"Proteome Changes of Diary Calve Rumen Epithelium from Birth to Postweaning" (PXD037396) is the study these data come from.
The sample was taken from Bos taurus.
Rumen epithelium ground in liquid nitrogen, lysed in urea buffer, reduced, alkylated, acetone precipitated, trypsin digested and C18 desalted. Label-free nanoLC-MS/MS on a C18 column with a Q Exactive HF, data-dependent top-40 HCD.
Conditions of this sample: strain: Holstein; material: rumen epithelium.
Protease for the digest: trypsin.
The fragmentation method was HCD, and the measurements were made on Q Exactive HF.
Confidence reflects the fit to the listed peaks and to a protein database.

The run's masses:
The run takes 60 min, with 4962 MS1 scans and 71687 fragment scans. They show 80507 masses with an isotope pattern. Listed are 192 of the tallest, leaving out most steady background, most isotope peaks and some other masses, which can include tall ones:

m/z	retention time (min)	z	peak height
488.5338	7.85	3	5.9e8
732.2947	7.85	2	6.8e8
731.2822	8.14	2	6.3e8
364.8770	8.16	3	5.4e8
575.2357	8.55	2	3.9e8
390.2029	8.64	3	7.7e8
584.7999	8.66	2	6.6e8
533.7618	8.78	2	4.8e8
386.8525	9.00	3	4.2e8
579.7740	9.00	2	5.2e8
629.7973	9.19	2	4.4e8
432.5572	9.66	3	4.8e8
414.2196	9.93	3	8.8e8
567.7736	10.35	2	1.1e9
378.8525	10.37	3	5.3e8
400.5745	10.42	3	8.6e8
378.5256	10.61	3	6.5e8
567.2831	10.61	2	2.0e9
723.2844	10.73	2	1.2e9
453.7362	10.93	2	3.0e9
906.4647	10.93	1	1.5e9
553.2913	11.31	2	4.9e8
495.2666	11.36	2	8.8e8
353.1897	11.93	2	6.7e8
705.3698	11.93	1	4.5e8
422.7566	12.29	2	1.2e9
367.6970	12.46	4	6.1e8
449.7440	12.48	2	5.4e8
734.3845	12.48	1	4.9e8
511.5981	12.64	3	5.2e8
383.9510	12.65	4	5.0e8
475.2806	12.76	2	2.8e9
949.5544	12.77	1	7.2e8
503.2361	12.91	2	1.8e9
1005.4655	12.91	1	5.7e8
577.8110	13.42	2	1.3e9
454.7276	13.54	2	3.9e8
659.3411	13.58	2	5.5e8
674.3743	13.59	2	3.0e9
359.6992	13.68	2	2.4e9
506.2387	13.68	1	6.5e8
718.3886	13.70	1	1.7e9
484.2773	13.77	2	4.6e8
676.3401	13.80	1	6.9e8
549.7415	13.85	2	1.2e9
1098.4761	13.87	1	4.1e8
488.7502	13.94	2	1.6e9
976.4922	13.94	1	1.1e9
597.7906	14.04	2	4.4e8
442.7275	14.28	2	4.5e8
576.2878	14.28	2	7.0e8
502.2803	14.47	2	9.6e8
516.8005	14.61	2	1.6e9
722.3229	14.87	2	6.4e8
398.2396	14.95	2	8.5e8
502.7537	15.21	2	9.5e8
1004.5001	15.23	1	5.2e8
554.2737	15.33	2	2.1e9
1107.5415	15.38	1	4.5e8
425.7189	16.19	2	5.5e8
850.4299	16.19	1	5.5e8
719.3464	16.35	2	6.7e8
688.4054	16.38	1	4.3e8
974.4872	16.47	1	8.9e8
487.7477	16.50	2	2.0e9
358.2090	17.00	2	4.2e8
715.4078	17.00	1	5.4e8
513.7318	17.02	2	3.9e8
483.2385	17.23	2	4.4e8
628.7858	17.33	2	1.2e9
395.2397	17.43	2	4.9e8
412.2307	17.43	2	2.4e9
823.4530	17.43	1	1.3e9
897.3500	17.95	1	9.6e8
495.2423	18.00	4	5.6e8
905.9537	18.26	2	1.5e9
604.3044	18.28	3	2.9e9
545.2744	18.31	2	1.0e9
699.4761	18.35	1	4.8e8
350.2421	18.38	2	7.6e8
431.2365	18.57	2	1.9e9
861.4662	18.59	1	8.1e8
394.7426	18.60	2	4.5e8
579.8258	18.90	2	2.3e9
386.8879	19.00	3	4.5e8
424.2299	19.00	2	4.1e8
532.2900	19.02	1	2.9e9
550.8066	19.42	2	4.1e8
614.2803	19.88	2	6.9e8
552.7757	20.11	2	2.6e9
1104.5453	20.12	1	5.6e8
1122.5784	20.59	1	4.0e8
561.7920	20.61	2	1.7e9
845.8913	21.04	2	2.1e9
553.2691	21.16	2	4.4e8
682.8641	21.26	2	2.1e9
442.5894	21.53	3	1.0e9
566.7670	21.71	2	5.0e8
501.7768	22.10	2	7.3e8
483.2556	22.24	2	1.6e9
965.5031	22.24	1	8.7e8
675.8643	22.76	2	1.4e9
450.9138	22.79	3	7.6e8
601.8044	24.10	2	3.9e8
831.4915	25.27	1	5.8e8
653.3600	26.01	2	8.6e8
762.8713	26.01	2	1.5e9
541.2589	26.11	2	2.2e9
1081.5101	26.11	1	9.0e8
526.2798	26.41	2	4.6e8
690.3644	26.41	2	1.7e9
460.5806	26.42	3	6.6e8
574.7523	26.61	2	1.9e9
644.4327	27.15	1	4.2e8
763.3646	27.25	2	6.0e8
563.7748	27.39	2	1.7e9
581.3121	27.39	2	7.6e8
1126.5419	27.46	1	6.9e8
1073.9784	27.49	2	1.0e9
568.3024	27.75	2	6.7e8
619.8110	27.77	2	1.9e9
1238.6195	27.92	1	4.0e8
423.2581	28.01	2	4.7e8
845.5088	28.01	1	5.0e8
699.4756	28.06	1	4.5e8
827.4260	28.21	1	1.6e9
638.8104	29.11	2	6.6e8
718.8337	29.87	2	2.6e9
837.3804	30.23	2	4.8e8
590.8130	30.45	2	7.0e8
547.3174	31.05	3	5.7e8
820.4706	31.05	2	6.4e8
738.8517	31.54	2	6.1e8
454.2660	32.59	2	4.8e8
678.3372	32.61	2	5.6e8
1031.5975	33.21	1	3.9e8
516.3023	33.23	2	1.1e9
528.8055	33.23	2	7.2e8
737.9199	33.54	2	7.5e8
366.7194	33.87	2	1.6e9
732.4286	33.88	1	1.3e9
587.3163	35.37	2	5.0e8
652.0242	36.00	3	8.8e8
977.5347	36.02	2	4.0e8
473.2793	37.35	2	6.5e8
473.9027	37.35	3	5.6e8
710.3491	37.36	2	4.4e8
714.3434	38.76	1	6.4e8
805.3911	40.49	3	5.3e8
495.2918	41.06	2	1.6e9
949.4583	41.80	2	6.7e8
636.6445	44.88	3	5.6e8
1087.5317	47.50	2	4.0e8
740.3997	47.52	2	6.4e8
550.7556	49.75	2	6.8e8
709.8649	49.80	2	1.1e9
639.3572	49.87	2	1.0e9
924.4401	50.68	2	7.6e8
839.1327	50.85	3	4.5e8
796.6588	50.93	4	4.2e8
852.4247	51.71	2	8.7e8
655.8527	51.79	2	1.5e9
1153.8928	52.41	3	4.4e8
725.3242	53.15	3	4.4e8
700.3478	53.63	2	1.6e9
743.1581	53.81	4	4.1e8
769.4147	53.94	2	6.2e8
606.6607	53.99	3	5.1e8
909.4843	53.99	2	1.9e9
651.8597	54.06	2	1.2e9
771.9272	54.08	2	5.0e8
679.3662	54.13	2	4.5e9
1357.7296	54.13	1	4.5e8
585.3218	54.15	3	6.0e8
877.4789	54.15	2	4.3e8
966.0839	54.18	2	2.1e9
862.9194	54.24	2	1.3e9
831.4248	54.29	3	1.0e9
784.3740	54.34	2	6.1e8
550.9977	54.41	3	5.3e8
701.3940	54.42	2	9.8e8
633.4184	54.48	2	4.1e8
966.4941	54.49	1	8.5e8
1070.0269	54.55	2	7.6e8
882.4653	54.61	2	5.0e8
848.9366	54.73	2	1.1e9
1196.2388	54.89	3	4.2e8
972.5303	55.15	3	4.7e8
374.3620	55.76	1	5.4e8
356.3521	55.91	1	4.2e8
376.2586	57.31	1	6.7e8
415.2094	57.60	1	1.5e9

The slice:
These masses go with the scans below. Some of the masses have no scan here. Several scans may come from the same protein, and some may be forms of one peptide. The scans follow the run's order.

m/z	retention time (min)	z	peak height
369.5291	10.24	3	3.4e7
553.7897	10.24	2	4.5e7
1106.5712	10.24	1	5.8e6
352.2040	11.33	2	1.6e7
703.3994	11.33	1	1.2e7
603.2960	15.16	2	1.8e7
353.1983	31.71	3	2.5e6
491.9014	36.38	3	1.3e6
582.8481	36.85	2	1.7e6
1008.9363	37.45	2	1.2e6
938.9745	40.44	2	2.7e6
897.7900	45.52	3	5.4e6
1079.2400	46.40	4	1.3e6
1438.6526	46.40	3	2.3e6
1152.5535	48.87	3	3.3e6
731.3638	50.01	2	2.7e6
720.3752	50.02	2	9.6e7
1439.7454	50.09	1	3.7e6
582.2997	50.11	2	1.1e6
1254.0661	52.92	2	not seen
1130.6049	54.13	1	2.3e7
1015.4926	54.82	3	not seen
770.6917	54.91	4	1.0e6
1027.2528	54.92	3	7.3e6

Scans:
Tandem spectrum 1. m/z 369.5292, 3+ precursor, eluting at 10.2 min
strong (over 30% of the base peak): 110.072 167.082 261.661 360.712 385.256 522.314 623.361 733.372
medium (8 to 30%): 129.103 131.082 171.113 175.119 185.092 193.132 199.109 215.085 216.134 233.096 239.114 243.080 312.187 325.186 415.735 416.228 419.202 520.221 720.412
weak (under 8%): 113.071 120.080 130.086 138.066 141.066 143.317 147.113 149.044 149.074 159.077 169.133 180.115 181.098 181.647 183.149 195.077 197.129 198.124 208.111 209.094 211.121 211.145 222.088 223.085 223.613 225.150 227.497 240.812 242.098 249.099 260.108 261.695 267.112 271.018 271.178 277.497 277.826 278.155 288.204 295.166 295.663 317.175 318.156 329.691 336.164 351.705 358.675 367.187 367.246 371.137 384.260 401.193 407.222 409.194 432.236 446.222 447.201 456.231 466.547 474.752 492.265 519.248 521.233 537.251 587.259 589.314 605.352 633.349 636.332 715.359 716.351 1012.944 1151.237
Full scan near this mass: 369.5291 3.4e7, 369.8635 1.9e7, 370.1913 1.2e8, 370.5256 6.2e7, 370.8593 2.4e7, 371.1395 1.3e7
What each peak is: [(147.11, "y1 +K"), (278.16, "y2 +M"), (409.19, "y3 +M"), (537.25, "y4 +Q"), (636.33, "y5 +V"), (733.37, "y6 +P"), (367.19, "y6 2+"), (474.75, "y8 2+ +SK"), (159.08, "b2 +GT"), (129.10, "y1-H2O"), (130.09, "y1-NH3"), (520.22, "y4-NH3"), (716.35, "y6-NH3"), (358.68, "y6-NH3 2+"), (141.07, "b2-H2O"), (131.08, "a2")]
Sequence: GTSKPVQMMK, very likely, 90%
Source protein: Serpin domain-containing protein (LOC519132, A0AAA9SCI0)

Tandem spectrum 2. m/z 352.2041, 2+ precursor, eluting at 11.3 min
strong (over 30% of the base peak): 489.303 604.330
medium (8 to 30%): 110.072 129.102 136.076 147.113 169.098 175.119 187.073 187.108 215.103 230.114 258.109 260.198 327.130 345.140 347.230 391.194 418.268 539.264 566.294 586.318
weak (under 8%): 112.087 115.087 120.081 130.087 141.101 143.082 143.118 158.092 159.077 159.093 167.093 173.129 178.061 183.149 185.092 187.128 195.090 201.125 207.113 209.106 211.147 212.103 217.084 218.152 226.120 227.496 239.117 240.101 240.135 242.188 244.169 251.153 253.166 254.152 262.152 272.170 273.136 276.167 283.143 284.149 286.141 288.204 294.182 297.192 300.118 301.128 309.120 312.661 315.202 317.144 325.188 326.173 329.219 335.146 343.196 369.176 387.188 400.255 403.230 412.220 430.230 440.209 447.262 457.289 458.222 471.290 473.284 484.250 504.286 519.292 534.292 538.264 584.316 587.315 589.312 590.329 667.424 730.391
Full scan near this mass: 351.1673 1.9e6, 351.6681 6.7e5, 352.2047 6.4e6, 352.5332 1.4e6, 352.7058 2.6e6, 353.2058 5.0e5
What each peak is: [(147.11, "y1 +K"), (260.20, "y2 +L"), (347.23, "y3 +S"), (418.27, "y4 +A"), (489.30, "y5 +A"), (604.33, "y6 +D"), (215.10, "b2 +VD"), (286.14, "b3 +A"), (129.10, "y1-H2O"), (130.09, "y1-NH3"), (242.19, "y2-H2O"), (329.22, "y3-H2O"), (400.26, "y4-H2O"), (201.13, "y4-NH3 2+"), (471.29, "y5-H2O"), (586.32, "y6-H2O"), (187.11, "a2"), (343.20, "parent-H2O 2+"), (115.09, "AA-CO internal"), (143.08, "AA internal"), (159.08, "AS internal"), (187.07, "DA internal"), (212.10, "AAS-H2O internal"), (230.11, "AAS internal"), (258.11, "DAA internal"), (345.14, "DAAS internal")]
Sequence: VDAASLK, near certain, 99%
Source protein: Decorin (DCN, P21793)

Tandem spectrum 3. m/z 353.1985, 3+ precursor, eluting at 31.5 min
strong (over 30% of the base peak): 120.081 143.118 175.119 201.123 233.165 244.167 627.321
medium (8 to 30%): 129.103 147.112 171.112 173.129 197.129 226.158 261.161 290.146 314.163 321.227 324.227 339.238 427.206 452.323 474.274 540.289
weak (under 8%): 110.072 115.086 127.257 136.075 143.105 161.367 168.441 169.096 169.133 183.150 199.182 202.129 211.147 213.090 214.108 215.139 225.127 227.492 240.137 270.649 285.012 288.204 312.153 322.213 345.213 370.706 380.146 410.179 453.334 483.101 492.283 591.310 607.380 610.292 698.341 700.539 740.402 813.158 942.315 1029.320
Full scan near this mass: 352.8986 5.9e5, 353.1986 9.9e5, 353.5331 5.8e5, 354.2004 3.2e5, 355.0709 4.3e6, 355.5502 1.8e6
What each peak is: [(175.12, "y1 +R"), (290.15, "y2 +D"), (427.21, "y3 +H"), (214.11, "y3 2+"), (540.29, "y4 +I"), (270.65, "y4 2+"), (627.32, "y5 +S"), (314.16, "y5 2+"), (740.40, "y6 +I"), (370.71, "y6 2+"), (171.11, "b2 +GL"), (410.18, "y3-NH3"), (610.29, "y5-NH3"), (143.12, "a2"), (173.13, "IS-CO internal"), (201.12, "IS internal"), (233.17, "LF-CO internal"), (261.16, "LF internal"), (110.07, "Imm-H"), (120.08, "Imm-F")]
Sequence: GLFISIHDR, near certain, 99%
Source protein: Malic enzyme (ME1, A0A3Q1MWC7)

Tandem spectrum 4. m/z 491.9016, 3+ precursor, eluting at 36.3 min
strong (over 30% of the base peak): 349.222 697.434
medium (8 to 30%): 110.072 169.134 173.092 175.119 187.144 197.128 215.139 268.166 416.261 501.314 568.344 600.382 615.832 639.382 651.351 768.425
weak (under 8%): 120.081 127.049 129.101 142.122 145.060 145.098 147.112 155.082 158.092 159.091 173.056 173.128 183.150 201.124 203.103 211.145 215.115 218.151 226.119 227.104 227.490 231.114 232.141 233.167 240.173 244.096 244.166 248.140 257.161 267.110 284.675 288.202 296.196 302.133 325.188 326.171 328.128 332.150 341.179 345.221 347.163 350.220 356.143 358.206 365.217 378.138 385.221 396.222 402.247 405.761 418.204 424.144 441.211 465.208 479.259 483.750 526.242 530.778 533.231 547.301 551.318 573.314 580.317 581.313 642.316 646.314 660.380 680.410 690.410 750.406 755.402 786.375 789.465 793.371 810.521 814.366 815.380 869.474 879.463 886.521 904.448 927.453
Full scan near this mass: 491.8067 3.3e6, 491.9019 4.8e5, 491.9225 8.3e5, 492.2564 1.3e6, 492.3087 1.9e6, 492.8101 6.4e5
What each peak is: [(175.12, "y1 +R"), (232.14, "y2 +G"), (347.16, "y3 +N[+0.9840]"), (418.20, "y4 +A"), (533.23, "y5 +D"), (646.31, "y6 +L"), (793.37, "y7 +F"), (158.09, "y1-NH3"), (215.12, "y2-NH3"), (526.24, "b5-H2O"), (332.15, "b6-H2O 2+"), (248.14, "a2"), (110.07, "Imm-H"), (120.08, "Imm-F")]
Sequence: QFNPGHFLDAN[+0.9840]GR, likely, 65%
Source protein: Cytochrome P450 2W1 (CYP2W1, F1MXW1), if the peptide is right

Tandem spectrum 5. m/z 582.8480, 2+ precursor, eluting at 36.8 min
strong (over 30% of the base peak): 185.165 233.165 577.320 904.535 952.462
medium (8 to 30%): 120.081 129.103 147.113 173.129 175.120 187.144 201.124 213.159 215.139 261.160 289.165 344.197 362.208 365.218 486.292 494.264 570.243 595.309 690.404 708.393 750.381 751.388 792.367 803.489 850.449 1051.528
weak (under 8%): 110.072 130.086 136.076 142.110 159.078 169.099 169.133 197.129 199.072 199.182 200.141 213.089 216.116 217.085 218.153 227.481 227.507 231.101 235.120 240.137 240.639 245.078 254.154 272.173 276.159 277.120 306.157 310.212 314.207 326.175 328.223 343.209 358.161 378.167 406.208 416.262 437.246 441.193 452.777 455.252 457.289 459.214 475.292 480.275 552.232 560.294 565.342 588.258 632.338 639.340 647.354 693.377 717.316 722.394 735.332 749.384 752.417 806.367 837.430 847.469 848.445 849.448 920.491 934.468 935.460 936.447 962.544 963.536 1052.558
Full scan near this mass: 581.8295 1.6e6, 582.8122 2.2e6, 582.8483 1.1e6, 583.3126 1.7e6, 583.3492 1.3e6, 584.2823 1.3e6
What each peak is: [(175.12, "y1 +R"), (272.17, "y2 +P"), (343.21, "y3 +A"), (480.28, "y4 +H"), (577.32, "y5 +P"), (289.17, "y5 2+"), (690.40, "y6 +L"), (803.49, "y7 +L"), (904.54, "y8 +T"), (452.78, "y8 2+"), (261.16, "b2 +FI"), (362.21, "b3 +T"), (475.29, "b4 +L"), (560.29, "y5-NH3"), (344.20, "b3-H2O"), (457.29, "b4-H2O"), (233.17, "a2"), (306.16, "PHA internal"), (310.21, "ITL-H2O internal"), (328.22, "ITL internal"), (110.07, "Imm-H"), (120.08, "Imm-F")]
Sequence: FITLLPHAPR, near certain, 99%
Source protein: Cytochrome P450 2W1 (CYP2W1, F1MXW1)
Apparently also in the isolation window: SLLVTELGSSR, 2+, precursor 581.33. Ions: b2 201.12, b3 314.21, y4 406.21, y7 749.38, y8 848.45

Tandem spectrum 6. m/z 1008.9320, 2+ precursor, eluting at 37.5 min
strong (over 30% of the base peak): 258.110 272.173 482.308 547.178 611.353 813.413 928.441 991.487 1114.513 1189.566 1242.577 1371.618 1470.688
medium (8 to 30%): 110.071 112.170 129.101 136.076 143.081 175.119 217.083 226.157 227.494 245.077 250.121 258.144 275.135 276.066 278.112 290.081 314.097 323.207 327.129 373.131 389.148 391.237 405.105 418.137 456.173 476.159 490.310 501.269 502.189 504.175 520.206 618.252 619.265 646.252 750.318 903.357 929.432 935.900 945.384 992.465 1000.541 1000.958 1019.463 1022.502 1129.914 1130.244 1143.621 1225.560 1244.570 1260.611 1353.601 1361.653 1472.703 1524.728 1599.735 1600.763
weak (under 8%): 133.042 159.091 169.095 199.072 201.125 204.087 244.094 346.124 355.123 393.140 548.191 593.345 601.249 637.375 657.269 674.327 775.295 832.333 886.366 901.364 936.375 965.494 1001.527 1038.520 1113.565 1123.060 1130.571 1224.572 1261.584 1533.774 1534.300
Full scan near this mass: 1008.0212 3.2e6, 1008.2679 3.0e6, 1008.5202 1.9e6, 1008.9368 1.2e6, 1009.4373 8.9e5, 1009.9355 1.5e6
What each peak is: [(175.12, "y1 +R"), (272.17, "y2 +P"), (482.31, "y4 +PI"), (611.35, "y5 +E"), (813.41, "y7 +SD"), (928.44, "y8 +D"), (1114.51, "y9 +W"), (1242.58, "y10 +Q"), (1371.62, "y11 +E"), (1470.69, "y12 +V"), (1599.74, "y13 +E"), (143.08, "b2 +AA"), (258.11, "b3 +D"), (418.14, "b4 +C[+57.0215]"), (547.18, "b5 +E"), (646.25, "b6 +V"), (775.30, "b7 +E"), (903.36, "b8 +Q"), (593.35, "y5-H2O"), (1224.57, "y10-H2O"), (1225.56, "y10-NH3"), (1353.60, "y11-H2O"), (217.08, "DE-CO internal"), (245.08, "DE internal"), (276.07, "DC[+57.0215] internal"), (290.08, "C[+57.0215]E internal"), (389.15, "C[+57.0215]EV internal"), (405.11, "DC[+57.0215]E internal"), (504.18, "DC[+57.0215]EV internal"), (133.04, "Imm-C(cam)"), (159.09, "Imm-W")]
Sequence: AADC[+57.0215]EVEQWDSDEPIPR, near certain, 99%
Source protein: Glyoxylate reductase/hydroxypyruvate reductase (GRHPR, F1MB84)

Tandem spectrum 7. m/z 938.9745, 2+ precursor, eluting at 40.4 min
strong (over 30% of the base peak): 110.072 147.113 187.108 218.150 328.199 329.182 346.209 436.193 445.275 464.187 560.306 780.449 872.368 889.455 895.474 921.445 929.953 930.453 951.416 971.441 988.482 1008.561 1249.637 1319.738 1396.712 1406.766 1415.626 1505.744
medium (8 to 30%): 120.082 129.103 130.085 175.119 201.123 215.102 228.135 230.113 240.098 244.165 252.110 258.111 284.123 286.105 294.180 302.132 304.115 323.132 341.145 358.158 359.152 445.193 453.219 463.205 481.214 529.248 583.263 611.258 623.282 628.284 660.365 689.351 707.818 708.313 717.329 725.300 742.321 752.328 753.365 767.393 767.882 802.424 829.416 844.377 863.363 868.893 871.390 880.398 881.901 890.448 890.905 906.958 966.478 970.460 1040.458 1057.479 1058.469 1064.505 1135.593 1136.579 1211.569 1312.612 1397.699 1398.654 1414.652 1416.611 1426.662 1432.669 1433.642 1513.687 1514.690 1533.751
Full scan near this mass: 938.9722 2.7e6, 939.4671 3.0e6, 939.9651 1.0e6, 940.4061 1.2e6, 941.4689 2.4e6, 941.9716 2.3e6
What each peak is: [(147.11, "y1 +K"), (218.15, "y2 +A"), (346.21, "y3 +Q"), (445.28, "y4 +V"), (560.31, "y5 +D"), (689.35, "y6 +E"), (802.42, "y7 +L"), (889.46, "y8 +S"), (1135.59, "y10 +FV"), (1249.64, "y11 +N"), (1396.71, "y12 +F"), (1533.75, "y13 +H"), (767.39, "y13 2+"), (230.11, "b2 +QT"), (481.21, "b4 +NH"), (628.28, "b5 +F"), (742.32, "b6 +N"), (988.48, "b8 +FV"), (1432.67, "b12"), (129.10, "y1-H2O"), (130.09, "y1-NH3"), (201.12, "y2-NH3"), (328.20, "y3-H2O"), (329.18, "y3-NH3"), (463.21, "b4-H2O"), (464.19, "b4-NH3"), (611.26, "b5-NH3"), (725.30, "b6-NH3"), (871.39, "b7-H2O"), (872.37, "b7-NH3"), (970.46, "b8-H2O"), (971.44, "b8-NH3"), (1057.48, "b9-H2O"), (1058.47, "b9-NH3"), (529.25, "b9-H2O 2+"), (1414.65, "b12-H2O"), (1415.63, "b12-NH3"), (707.82, "b12-H2O 2+"), (708.31, "b12-NH3 2+"), (1513.69, "b13-H2O"), (1514.69, "b13-NH3"), (453.22, "a4"), (929.95, "parent-H2O 2+"), (930.45, "parent-NH3 2+"), (187.11, "VS internal"), (215.10, "DV internal"), (228.14, "VQ internal"), (252.11, "NH internal"), (445.19, "SLED internal"), (110.07, "Imm-H"), (120.08, "Imm-F")]
Sequence: QTNHFNFVSLEDVQAK, very likely, 90%
Source protein: Serpin domain-containing protein (LOC519132, A0AAA9SCI0)
Apparently also in the isolation window: TSDFNTFLAQEGC[+57.0215]TTGK, 2+, precursor 938.93. Ions: b3 304.12, y6 623.28, y7 752.33, y9 951.42, y10 1064.51, y11 1211.57, y12 1312.61, y13 1426.66

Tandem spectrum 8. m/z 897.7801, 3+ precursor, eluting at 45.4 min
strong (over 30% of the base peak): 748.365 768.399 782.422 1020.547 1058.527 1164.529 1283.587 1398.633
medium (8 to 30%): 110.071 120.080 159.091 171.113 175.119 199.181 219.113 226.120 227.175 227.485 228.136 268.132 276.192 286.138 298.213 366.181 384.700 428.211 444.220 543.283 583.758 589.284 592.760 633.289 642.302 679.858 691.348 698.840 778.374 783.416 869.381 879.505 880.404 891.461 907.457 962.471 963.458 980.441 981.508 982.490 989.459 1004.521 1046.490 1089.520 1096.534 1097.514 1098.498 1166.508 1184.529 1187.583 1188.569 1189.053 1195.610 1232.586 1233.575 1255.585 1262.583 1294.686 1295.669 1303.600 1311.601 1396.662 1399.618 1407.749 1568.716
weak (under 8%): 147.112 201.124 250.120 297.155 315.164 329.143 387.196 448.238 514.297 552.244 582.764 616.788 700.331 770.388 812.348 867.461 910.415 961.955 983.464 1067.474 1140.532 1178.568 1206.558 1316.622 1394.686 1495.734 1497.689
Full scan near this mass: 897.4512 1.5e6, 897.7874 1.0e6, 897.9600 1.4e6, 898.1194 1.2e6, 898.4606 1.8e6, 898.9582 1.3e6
What each peak is: [(175.12, "y1 +R"), (387.20, "y3 +PD"), (444.22, "y4 +G"), (543.28, "y5 +V"), (768.40, "y7 +PQ"), (384.70, "y7 2+"), (867.46, "y8 +V"), (981.51, "y9 +N"), (1096.53, "y10 +D"), (1195.61, "y11 +V"), (1294.69, "y12 +V"), (1407.75, "y13 +I"), (812.35, "b7"), (869.38, "b8 +G"), (1184.53, "b11 +IDS"), (592.76, "b11 2+"), (1283.59, "b12 +V"), (642.30, "b12 2+"), (1396.66, "b13 +I"), (698.84, "b13 2+"), (1495.73, "b14 +V"), (748.37, "b14 2+"), (1178.57, "y11-NH3"), (1166.51, "b11-H2O"), (583.76, "b11-H2O 2+"), (633.29, "b12-H2O 2+"), (1255.59, "a12"), (891.46, "parent-H2O 3+"), (286.14, "DGI internal"), (329.14, "QEA internal"), (428.21, "VVDN internal")]
Sequence: DRPQEADGIDSVIVVDNVPQVGPDR as its M+1 isotope, very likely, 85%
Source protein: Eukaryotic translation initiation factor 3 subunit B (EIF3B, A7MB16)

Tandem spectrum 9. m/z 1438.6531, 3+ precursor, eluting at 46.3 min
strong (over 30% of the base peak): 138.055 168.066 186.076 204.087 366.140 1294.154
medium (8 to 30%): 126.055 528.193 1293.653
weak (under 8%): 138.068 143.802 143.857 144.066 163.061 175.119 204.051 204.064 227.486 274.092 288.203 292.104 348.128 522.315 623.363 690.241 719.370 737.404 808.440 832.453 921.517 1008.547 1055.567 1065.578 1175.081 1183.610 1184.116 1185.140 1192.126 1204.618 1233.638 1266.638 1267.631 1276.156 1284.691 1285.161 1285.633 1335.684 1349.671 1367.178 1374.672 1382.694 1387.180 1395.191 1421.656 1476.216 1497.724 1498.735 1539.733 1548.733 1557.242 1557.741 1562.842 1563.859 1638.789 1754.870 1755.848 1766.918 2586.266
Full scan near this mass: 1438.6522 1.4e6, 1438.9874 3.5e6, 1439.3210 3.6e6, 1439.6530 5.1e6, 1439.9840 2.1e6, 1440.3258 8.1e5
What each peak is: [(175.12, "y1 +R"), (288.20, "y2 +L"), (522.32, "y4 +PH"), (623.36, "y5 +T"), (737.40, "y6 +N"), (808.44, "y7 +A"), (921.52, "y8 +L"), (1008.55, "y9 +S"), (1065.58, "y10 +G"), (719.37, "b7"), (832.45, "b8 +I"), (1204.62, "b12"), (138.06, "oxonium HexNAc fragment"), (144.07, "oxonium HexNAc fragment"), (168.07, "oxonium HexNAc-2H2O"), (186.08, "oxonium HexNAc-H2O"), (204.09, "oxonium HexNAc"), (366.14, "oxonium HexHexNAc"), (528.19, "oxonium Hex2HexNAc"), (1192.13, "Y0 2+"), (1293.65, "Y1 2+"), (1395.19, "Y2 2+"), (1476.22, "Y3 2+"), (1557.24, "Y4 2+"), (1294.15, "Y1 2+ isotope"), (1557.74, "Y4 2+ isotope")]
Sequence: LGLSFNSISAVDNGSLANTPHLR carrying about 1931 Da of N-glycan of unsettled composition, very likely, 90%
Source protein: Decorin (DCN, P21793)

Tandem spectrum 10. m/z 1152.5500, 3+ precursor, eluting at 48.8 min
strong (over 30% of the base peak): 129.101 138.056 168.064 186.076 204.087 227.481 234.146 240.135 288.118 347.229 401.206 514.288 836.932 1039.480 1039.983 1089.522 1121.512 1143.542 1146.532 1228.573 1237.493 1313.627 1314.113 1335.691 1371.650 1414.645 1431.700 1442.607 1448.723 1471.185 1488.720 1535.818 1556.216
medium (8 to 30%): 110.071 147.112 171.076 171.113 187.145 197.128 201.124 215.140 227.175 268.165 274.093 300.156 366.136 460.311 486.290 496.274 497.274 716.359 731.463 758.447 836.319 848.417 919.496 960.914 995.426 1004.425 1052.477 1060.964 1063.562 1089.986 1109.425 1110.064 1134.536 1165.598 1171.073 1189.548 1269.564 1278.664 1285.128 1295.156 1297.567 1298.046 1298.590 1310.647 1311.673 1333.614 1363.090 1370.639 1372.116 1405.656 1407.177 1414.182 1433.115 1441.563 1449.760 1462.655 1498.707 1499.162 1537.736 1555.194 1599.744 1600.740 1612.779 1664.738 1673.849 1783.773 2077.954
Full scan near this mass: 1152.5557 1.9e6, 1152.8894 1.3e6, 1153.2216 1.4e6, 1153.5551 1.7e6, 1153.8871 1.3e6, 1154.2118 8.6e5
What each peak is: [(147.11, "y1 +K"), (234.15, "y2 +S"), (347.23, "y3 +I"), (460.31, "y4 +L"), (731.46, "y7 +GTL"), (1063.56, "y11"), (1278.66, "y14 +GGT"), (1335.69, "y15 +G"), (1535.82, "y17 +SL"), (836.93, "y18 2+ +H"), (1110.06, "y23 2+"), (1310.65, "y26 2+ +C[+57.0215]LQ"), (1556.22, "y30 2+"), (1599.74, "y31 2+ +S"), (836.32, "b7"), (1109.43, "b9 +C[+57.0215]L"), (1237.49, "b10 +Q"), (1441.56, "b12 +GF"), (1783.77, "b15 +QLT"), (960.91, "b16 2+ +H"), (1004.43, "b17 2+ +S"), (1060.96, "b18 2+ +L"), (1297.57, "b25 2+"), (1363.09, "b26 2+ +M"), (1555.19, "b30 2+"), (129.10, "y1-H2O"), (1165.60, "y24-NH3 2+"), (240.14, "b2-H2O"), (1664.74, "b14-H2O"), (995.43, "b17-H2O 2+"), (1052.48, "b18-NH3 2+"), (1433.12, "b28-H2O 2+"), (1146.53, "parent-H2O 3+"), (110.07, "Imm-H")]
Sequence: KESESC[+57.0215]DC[+57.0215]LQGFQLTHSLGGGTGSGMGTLLISK, near certain, 99%
Source protein: Tubulin beta-2B chain (TUBB2B, Q6B856)

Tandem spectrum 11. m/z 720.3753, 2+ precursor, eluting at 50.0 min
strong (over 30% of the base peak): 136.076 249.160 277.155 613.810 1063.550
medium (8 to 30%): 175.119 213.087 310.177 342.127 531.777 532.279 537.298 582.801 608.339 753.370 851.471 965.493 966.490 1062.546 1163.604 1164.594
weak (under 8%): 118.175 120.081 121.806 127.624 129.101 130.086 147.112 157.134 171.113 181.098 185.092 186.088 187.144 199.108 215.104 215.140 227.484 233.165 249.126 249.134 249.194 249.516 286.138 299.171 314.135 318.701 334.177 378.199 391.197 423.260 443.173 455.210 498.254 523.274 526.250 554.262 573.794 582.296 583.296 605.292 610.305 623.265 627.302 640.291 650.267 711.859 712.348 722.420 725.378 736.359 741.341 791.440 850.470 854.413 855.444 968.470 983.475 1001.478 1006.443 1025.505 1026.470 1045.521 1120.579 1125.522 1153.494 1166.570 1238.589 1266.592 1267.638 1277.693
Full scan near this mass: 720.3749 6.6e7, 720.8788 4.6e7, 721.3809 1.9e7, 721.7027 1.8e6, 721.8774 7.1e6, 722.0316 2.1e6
What each peak is: [(147.11, "y1 +K"), (310.18, "y2 +Y"), (423.26, "y3 +L"), (537.30, "y4 +N"), (608.34, "y5 +A"), (850.47, "y7 +EL"), (965.49, "y8 +D"), (1062.55, "y9 +P"), (531.78, "y9 2+"), (1163.60, "y10 +T"), (582.30, "y10 2+"), (277.16, "b2 +YI"), (378.20, "b3 +T"), (129.10, "y1-H2O"), (130.09, "y1-NH3"), (1045.52, "y9-NH3"), (573.79, "y10-NH3 2+"), (249.16, "a2"), (711.86, "parent-NH3 2+"), (171.11, "TP-CO internal"), (181.10, "TP-H2O internal"), (185.09, "PD-CO internal"), (186.09, "AN internal"), (187.14, "IT-CO internal"), (199.11, "TP internal"), (213.09, "PD internal"), (215.14, "IT internal"), (299.17, "LAN internal"), (314.14, "TPD internal"), (342.13, "PDE internal"), (391.20, "NLY internal"), (443.17, "TPDE internal"), (455.21, "PDEL internal"), (526.25, "PDELA internal"), (640.29, "PDELAN internal"), (136.08, "Imm-Y"), (851.47, "y7 isotope")]
Sequence: YITPDELANLYK, near certain, 99%
Source protein: Alpha-enolase (ENO1, Q9XSJ4)

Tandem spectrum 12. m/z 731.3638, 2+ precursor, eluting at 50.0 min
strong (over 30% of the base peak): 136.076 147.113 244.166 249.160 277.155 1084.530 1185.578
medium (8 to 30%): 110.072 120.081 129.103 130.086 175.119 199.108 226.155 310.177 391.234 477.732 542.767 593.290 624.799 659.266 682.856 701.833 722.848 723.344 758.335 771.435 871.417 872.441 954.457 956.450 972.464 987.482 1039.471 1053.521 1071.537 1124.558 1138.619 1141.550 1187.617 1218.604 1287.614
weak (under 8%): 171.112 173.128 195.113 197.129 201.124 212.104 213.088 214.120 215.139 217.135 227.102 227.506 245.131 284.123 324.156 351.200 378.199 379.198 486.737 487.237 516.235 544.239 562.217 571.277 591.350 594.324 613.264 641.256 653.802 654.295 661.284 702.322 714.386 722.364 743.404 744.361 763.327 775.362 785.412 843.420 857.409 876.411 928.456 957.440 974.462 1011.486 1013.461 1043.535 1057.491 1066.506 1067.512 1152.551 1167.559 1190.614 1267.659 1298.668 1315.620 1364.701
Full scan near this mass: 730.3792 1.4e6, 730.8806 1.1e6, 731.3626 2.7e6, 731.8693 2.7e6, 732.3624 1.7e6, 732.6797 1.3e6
Compared with scan 11, this peptide measures about 21.98 Da heavier. Recurring here: scan 11's b2, b3, y1 and y2. Shifted by that mass, divided by the ion's charge: scan 11's y7 to 872.44, y8 to 987.48, y9 to 1084.53, y9 2+ to 542.77, y10 to 1185.58.
What each peak is: [(147.11, "y1 +K"), (310.18, "y2 +Y"), (872.44, "y7"), (987.48, "y8 +D"), (1084.53, "y9 +P"), (542.77, "y9 2+"), (1185.58, "y10 +T"), (593.29, "y10 2+"), (1298.67, "y11 +I"), (277.16, "b2 +YI"), (378.20, "b3 +T"), (1039.47, "b9"), (1152.55, "b10 +L"), (1315.62, "b11 +Y"), (129.10, "y1-H2O"), (130.09, "y1-NH3"), (1066.51, "y9-H2O"), (1067.51, "y9-NH3"), (1167.56, "y10-H2O"), (249.16, "a2"), (1124.56, "a10"), (722.36, "parent-H2O 2+"), (722.85, "parent-NH3 2+"), (136.08, "Imm-Y"), (723.34, "parent-NH3 2+ isotope")]
Sequence: YITPDELANLYK and a sodium ion in place of a proton (+21.982 Da), position not fixed by the fragments, very likely, 90%
Source protein: Alpha-enolase (ENO1, Q9XSJ4)

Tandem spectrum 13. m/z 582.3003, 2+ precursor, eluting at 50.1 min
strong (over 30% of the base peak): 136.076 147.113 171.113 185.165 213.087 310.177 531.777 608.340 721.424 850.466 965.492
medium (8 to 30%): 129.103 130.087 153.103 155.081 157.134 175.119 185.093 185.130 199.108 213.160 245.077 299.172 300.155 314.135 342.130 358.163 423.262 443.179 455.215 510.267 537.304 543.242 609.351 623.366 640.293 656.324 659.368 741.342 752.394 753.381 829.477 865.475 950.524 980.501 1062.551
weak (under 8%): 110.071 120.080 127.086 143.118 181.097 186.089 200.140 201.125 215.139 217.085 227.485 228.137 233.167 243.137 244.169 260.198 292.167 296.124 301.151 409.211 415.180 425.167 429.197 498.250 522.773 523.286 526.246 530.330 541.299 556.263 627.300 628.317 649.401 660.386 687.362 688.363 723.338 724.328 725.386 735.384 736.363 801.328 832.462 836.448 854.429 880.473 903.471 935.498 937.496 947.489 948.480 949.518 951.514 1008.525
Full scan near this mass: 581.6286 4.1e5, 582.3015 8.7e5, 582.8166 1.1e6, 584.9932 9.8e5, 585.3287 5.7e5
Against scan 11, this peptide measures about 276.15 Da lighter. Shared peaks include that scan's y2, y3, y4, y5, y7, y8, y9 and y9 2+.
What each peak is: [(147.11, "y1 +K"), (310.18, "y2 +Y"), (423.26, "y3 +L"), (537.30, "y4 +N"), (608.34, "y5 +A"), (721.42, "y6 +L"), (850.47, "y7 +E"), (965.49, "y8 +D"), (1062.55, "y9 +P"), (531.78, "y9 2+"), (199.11, "b2 +TP"), (314.14, "b3 +D"), (443.18, "b4 +E"), (556.26, "b5 +L"), (627.30, "b6 +A"), (741.34, "b7 +N"), (854.43, "b8 +L"), (129.10, "y1-H2O"), (130.09, "y1-NH3"), (292.17, "y2-H2O"), (832.46, "y7-H2O"), (947.49, "y8-H2O"), (948.48, "y8-NH3"), (522.77, "y9-H2O 2+"), (181.10, "b2-H2O"), (296.12, "b3-H2O"), (425.17, "b4-H2O"), (723.34, "b7-H2O"), (171.11, "a2"), (157.13, "LA-CO internal"), (185.09, "PD-CO internal"), (185.13, "LA internal"), (186.09, "AN internal"), (200.14, "NL-CO internal"), (213.09, "PD internal"), (215.14, "EL-CO internal"), (228.14, "NL internal"), (243.14, "EL internal"), (245.08, "DE internal"), (299.17, "LAN internal"), (342.13, "PDE internal"), (358.16, "DEL internal"), (429.20, "DELA internal"), (455.22, "PDEL internal"), (640.29, "PDELAN internal"), (136.08, "Imm-Y")]
Sequence: TPDELANLYK, near certain, 99%
Source protein: Alpha-enolase (ENO1, Q9XSJ4)

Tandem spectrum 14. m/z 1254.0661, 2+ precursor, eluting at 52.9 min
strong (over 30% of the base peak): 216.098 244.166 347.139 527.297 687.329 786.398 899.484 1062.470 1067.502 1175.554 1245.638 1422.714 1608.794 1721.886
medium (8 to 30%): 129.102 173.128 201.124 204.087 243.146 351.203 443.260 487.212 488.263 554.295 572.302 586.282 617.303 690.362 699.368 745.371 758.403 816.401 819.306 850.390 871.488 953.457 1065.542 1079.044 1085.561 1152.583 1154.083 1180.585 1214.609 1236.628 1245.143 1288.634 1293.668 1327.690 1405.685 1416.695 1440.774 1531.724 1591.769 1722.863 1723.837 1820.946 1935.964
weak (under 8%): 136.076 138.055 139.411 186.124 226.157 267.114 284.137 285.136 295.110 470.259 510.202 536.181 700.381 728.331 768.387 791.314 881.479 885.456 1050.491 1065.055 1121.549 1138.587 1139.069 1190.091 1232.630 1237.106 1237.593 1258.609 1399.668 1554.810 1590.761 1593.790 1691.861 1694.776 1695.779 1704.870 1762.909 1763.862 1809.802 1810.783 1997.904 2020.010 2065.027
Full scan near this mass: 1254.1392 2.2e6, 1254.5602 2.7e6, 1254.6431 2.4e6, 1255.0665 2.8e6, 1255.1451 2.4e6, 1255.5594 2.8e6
What each peak is: [(244.17, "y2 +PK"), (527.30, "y4 +PW"), (690.36, "y5 +Y"), (850.39, "y6 +C[+57.0215]"), (1062.47, "y8 +PD"), (1175.55, "y9 +L"), (1288.63, "y10 +I"), (1416.70, "y11 +Q"), (1531.72, "y12 +D"), (1694.78, "y13 +Y"), (1809.80, "y14 +D"), (1997.90, "y16 +ST"), (216.10, "b2 +SQ"), (347.14, "b3 +M"), (510.20, "b4 +Y"), (129.10, "y1-H2O"), (226.16, "y2-H2O"), (1399.67, "y11-NH3"), (470.26, "DQIL internal"), (536.18, "PDC[+57.0215]Y internal"), (136.08, "Imm-Y"), (1695.78, "y13 isotope")]
Sequence: SQMYSTDYDQILPDC[+57.0215]YPWPK, very likely, 90%
Source protein: Malic enzyme (ME1, A0A3Q1MWC7)

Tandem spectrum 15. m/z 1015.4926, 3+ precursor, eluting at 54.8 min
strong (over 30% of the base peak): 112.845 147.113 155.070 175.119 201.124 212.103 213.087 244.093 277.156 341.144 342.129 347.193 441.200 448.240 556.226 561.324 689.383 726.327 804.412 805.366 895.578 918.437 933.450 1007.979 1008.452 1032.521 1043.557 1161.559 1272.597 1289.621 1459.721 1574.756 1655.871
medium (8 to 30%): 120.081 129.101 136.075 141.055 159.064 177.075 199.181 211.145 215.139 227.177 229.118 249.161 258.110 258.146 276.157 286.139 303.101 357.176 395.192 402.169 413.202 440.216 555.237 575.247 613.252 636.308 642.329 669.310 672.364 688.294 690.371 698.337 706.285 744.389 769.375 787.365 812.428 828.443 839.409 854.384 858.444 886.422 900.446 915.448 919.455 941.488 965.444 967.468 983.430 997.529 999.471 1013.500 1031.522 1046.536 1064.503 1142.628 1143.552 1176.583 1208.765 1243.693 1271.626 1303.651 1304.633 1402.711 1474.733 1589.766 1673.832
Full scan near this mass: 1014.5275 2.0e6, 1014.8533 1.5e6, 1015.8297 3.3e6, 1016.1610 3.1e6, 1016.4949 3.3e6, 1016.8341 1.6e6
What each peak is: none
Sequence: unknown

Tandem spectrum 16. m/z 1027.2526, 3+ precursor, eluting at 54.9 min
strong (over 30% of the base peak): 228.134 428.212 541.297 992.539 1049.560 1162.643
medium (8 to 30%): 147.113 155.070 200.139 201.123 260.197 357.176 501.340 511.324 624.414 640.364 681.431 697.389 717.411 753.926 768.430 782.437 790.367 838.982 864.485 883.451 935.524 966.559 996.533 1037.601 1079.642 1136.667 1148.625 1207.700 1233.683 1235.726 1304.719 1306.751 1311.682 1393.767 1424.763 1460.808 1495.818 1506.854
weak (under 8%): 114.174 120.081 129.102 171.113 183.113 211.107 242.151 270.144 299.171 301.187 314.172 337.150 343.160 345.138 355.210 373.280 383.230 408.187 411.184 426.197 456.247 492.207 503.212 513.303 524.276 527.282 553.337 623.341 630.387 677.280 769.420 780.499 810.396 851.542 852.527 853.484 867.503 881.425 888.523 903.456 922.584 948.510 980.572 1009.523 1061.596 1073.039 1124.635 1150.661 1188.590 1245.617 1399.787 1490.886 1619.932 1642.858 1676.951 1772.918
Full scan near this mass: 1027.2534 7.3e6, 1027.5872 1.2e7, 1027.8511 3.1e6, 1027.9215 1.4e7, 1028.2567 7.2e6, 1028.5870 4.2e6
What each peak is: [(147.11, "y1 +K"), (260.20, "y2 +I"), (373.28, "y3 +I"), (501.34, "y4 +Q"), (630.39, "y5 +E"), (717.41, "y6 +S"), (864.49, "y7 +F"), (935.52, "y8 +A"), (992.54, "y9 +G"), (1049.56, "y10 +G"), (1162.64, "y11 +I"), (1233.68, "y12 +A"), (1304.72, "y13 +A"), (1460.81, "y15 +GV"), (228.13, "b2 +NL"), (357.18, "b3 +E"), (428.21, "b4 +A"), (541.30, "b5 +I"), (640.36, "b6 +V"), (768.43, "b7 +Q"), (883.45, "b8 +D"), (996.53, "b9 +I"), (1124.64, "b10 +K"), (1393.77, "b13 +PTA"), (697.39, "b13 2+"), (1506.85, "b14 +L"), (753.93, "b14 2+"), (1619.93, "b15 +I"), (1676.95, "b16 +G"), (838.98, "b16 2+"), (888.52, "b17 2+ +V"), (129.10, "y1-H2O"), (211.11, "b2-NH3"), (411.18, "b4-NH3"), (524.28, "b5-NH3"), (623.34, "b6-NH3"), (200.14, "a2"), (513.30, "a5"), (171.11, "IG internal"), (242.15, "QI internal"), (270.14, "PTA internal"), (299.17, "GVAA internal"), (314.17, "LEA internal"), (343.16, "VQD internal"), (345.14, "SEQ internal"), (383.23, "PTAL internal"), (456.25, "IVQD internal"), (492.21, "FSEQ internal"), (553.34, "PTALIG internal"), (120.08, "Imm-F")]
Sequence: NLEAIVQDIKPTALIGVAAIGGAFSEQIIK, near certain, 99%
Source protein: Malic enzyme (ME1, A0A3Q1MWC7)

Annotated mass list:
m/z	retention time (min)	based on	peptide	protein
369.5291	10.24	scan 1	GTSKPVQMMK	Serpin domain-containing protein (A0AAA9SCI0)
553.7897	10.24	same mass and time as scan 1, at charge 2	GTSKPVQMMK	Serpin domain-containing protein (A0AAA9SCI0)
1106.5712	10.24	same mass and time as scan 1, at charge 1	GTSKPVQMMK	Serpin domain-containing protein (A0AAA9SCI0)
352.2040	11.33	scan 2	VDAASLK	DCN
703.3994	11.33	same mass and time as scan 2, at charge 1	VDAASLK	DCN
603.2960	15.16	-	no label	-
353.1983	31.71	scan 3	GLFISIHDR	ME1
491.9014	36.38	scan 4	QFNPGHFLDAN[+0.9840]GR (uncertain)	CYP2W1, if the peptide is right
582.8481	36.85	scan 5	FITLLPHAPR	CYP2W1
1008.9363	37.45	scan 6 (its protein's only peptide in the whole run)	AADC[+57.0215]EVEQWDSDEPIPR	GRHPR (rests on one peptide)
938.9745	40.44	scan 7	QTNHFNFVSLEDVQAK	Serpin domain-containing protein (A0AAA9SCI0)
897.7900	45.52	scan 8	DRPQEADGIDSVIVVDNVPQVGPDR as its M+1 isotope	EIF3B
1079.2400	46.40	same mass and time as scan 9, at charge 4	LGLSFNSISAVDNGSLANTPHLR with an N-glycan of about 1931 Da, composition not settled	DCN
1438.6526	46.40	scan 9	LGLSFNSISAVDNGSLANTPHLR with an N-glycan of about 1931 Da, composition not settled	DCN
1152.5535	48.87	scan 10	KESESC[+57.0215]DC[+57.0215]LQGFQLTHSLGGGTGSGMGTLLISK	TUBB2B
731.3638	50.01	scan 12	YITPDELANLYK plus a sodium ion in place of a proton (+21.982 Da), site not determined	ENO1
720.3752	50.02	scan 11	YITPDELANLYK	ENO1
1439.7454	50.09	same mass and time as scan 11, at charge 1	YITPDELANLYK	ENO1
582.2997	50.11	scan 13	TPDELANLYK	ENO1
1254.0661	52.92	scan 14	SQMYSTDYDQILPDC[+57.0215]YPWPK	ME1
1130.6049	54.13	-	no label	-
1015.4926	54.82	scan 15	no label	-
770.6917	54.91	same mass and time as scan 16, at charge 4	NLEAIVQDIKPTALIGVAAIGGAFSEQIIK	ME1
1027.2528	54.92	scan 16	NLEAIVQDIKPTALIGVAAIGGAFSEQIIK	ME1

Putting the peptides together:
- Scans 1 and 7: 2 peptides of Serpin domain-containing protein (LOC519132, A0AAA9SCI0). These scans cover residues 204-229 of its 389 residues.
- Scans 2 and 9: 2 peptides of Decorin (DCN, P21793). These scans cover residues 237-243 and 251-273 of its 360 residues.
- Scans 3, 14 and 16: 3 peptides of Malic enzyme (ME1, A0A3Q1MWC7). These scans cover residues 119-127, 360-389 and 539-558 of its 568 residues.
- Scans 11, 12 and 13: 2 peptides of Alpha-enolase (ENO1, Q9XSJ4). These scans cover residues 270-281 of its 434 residues.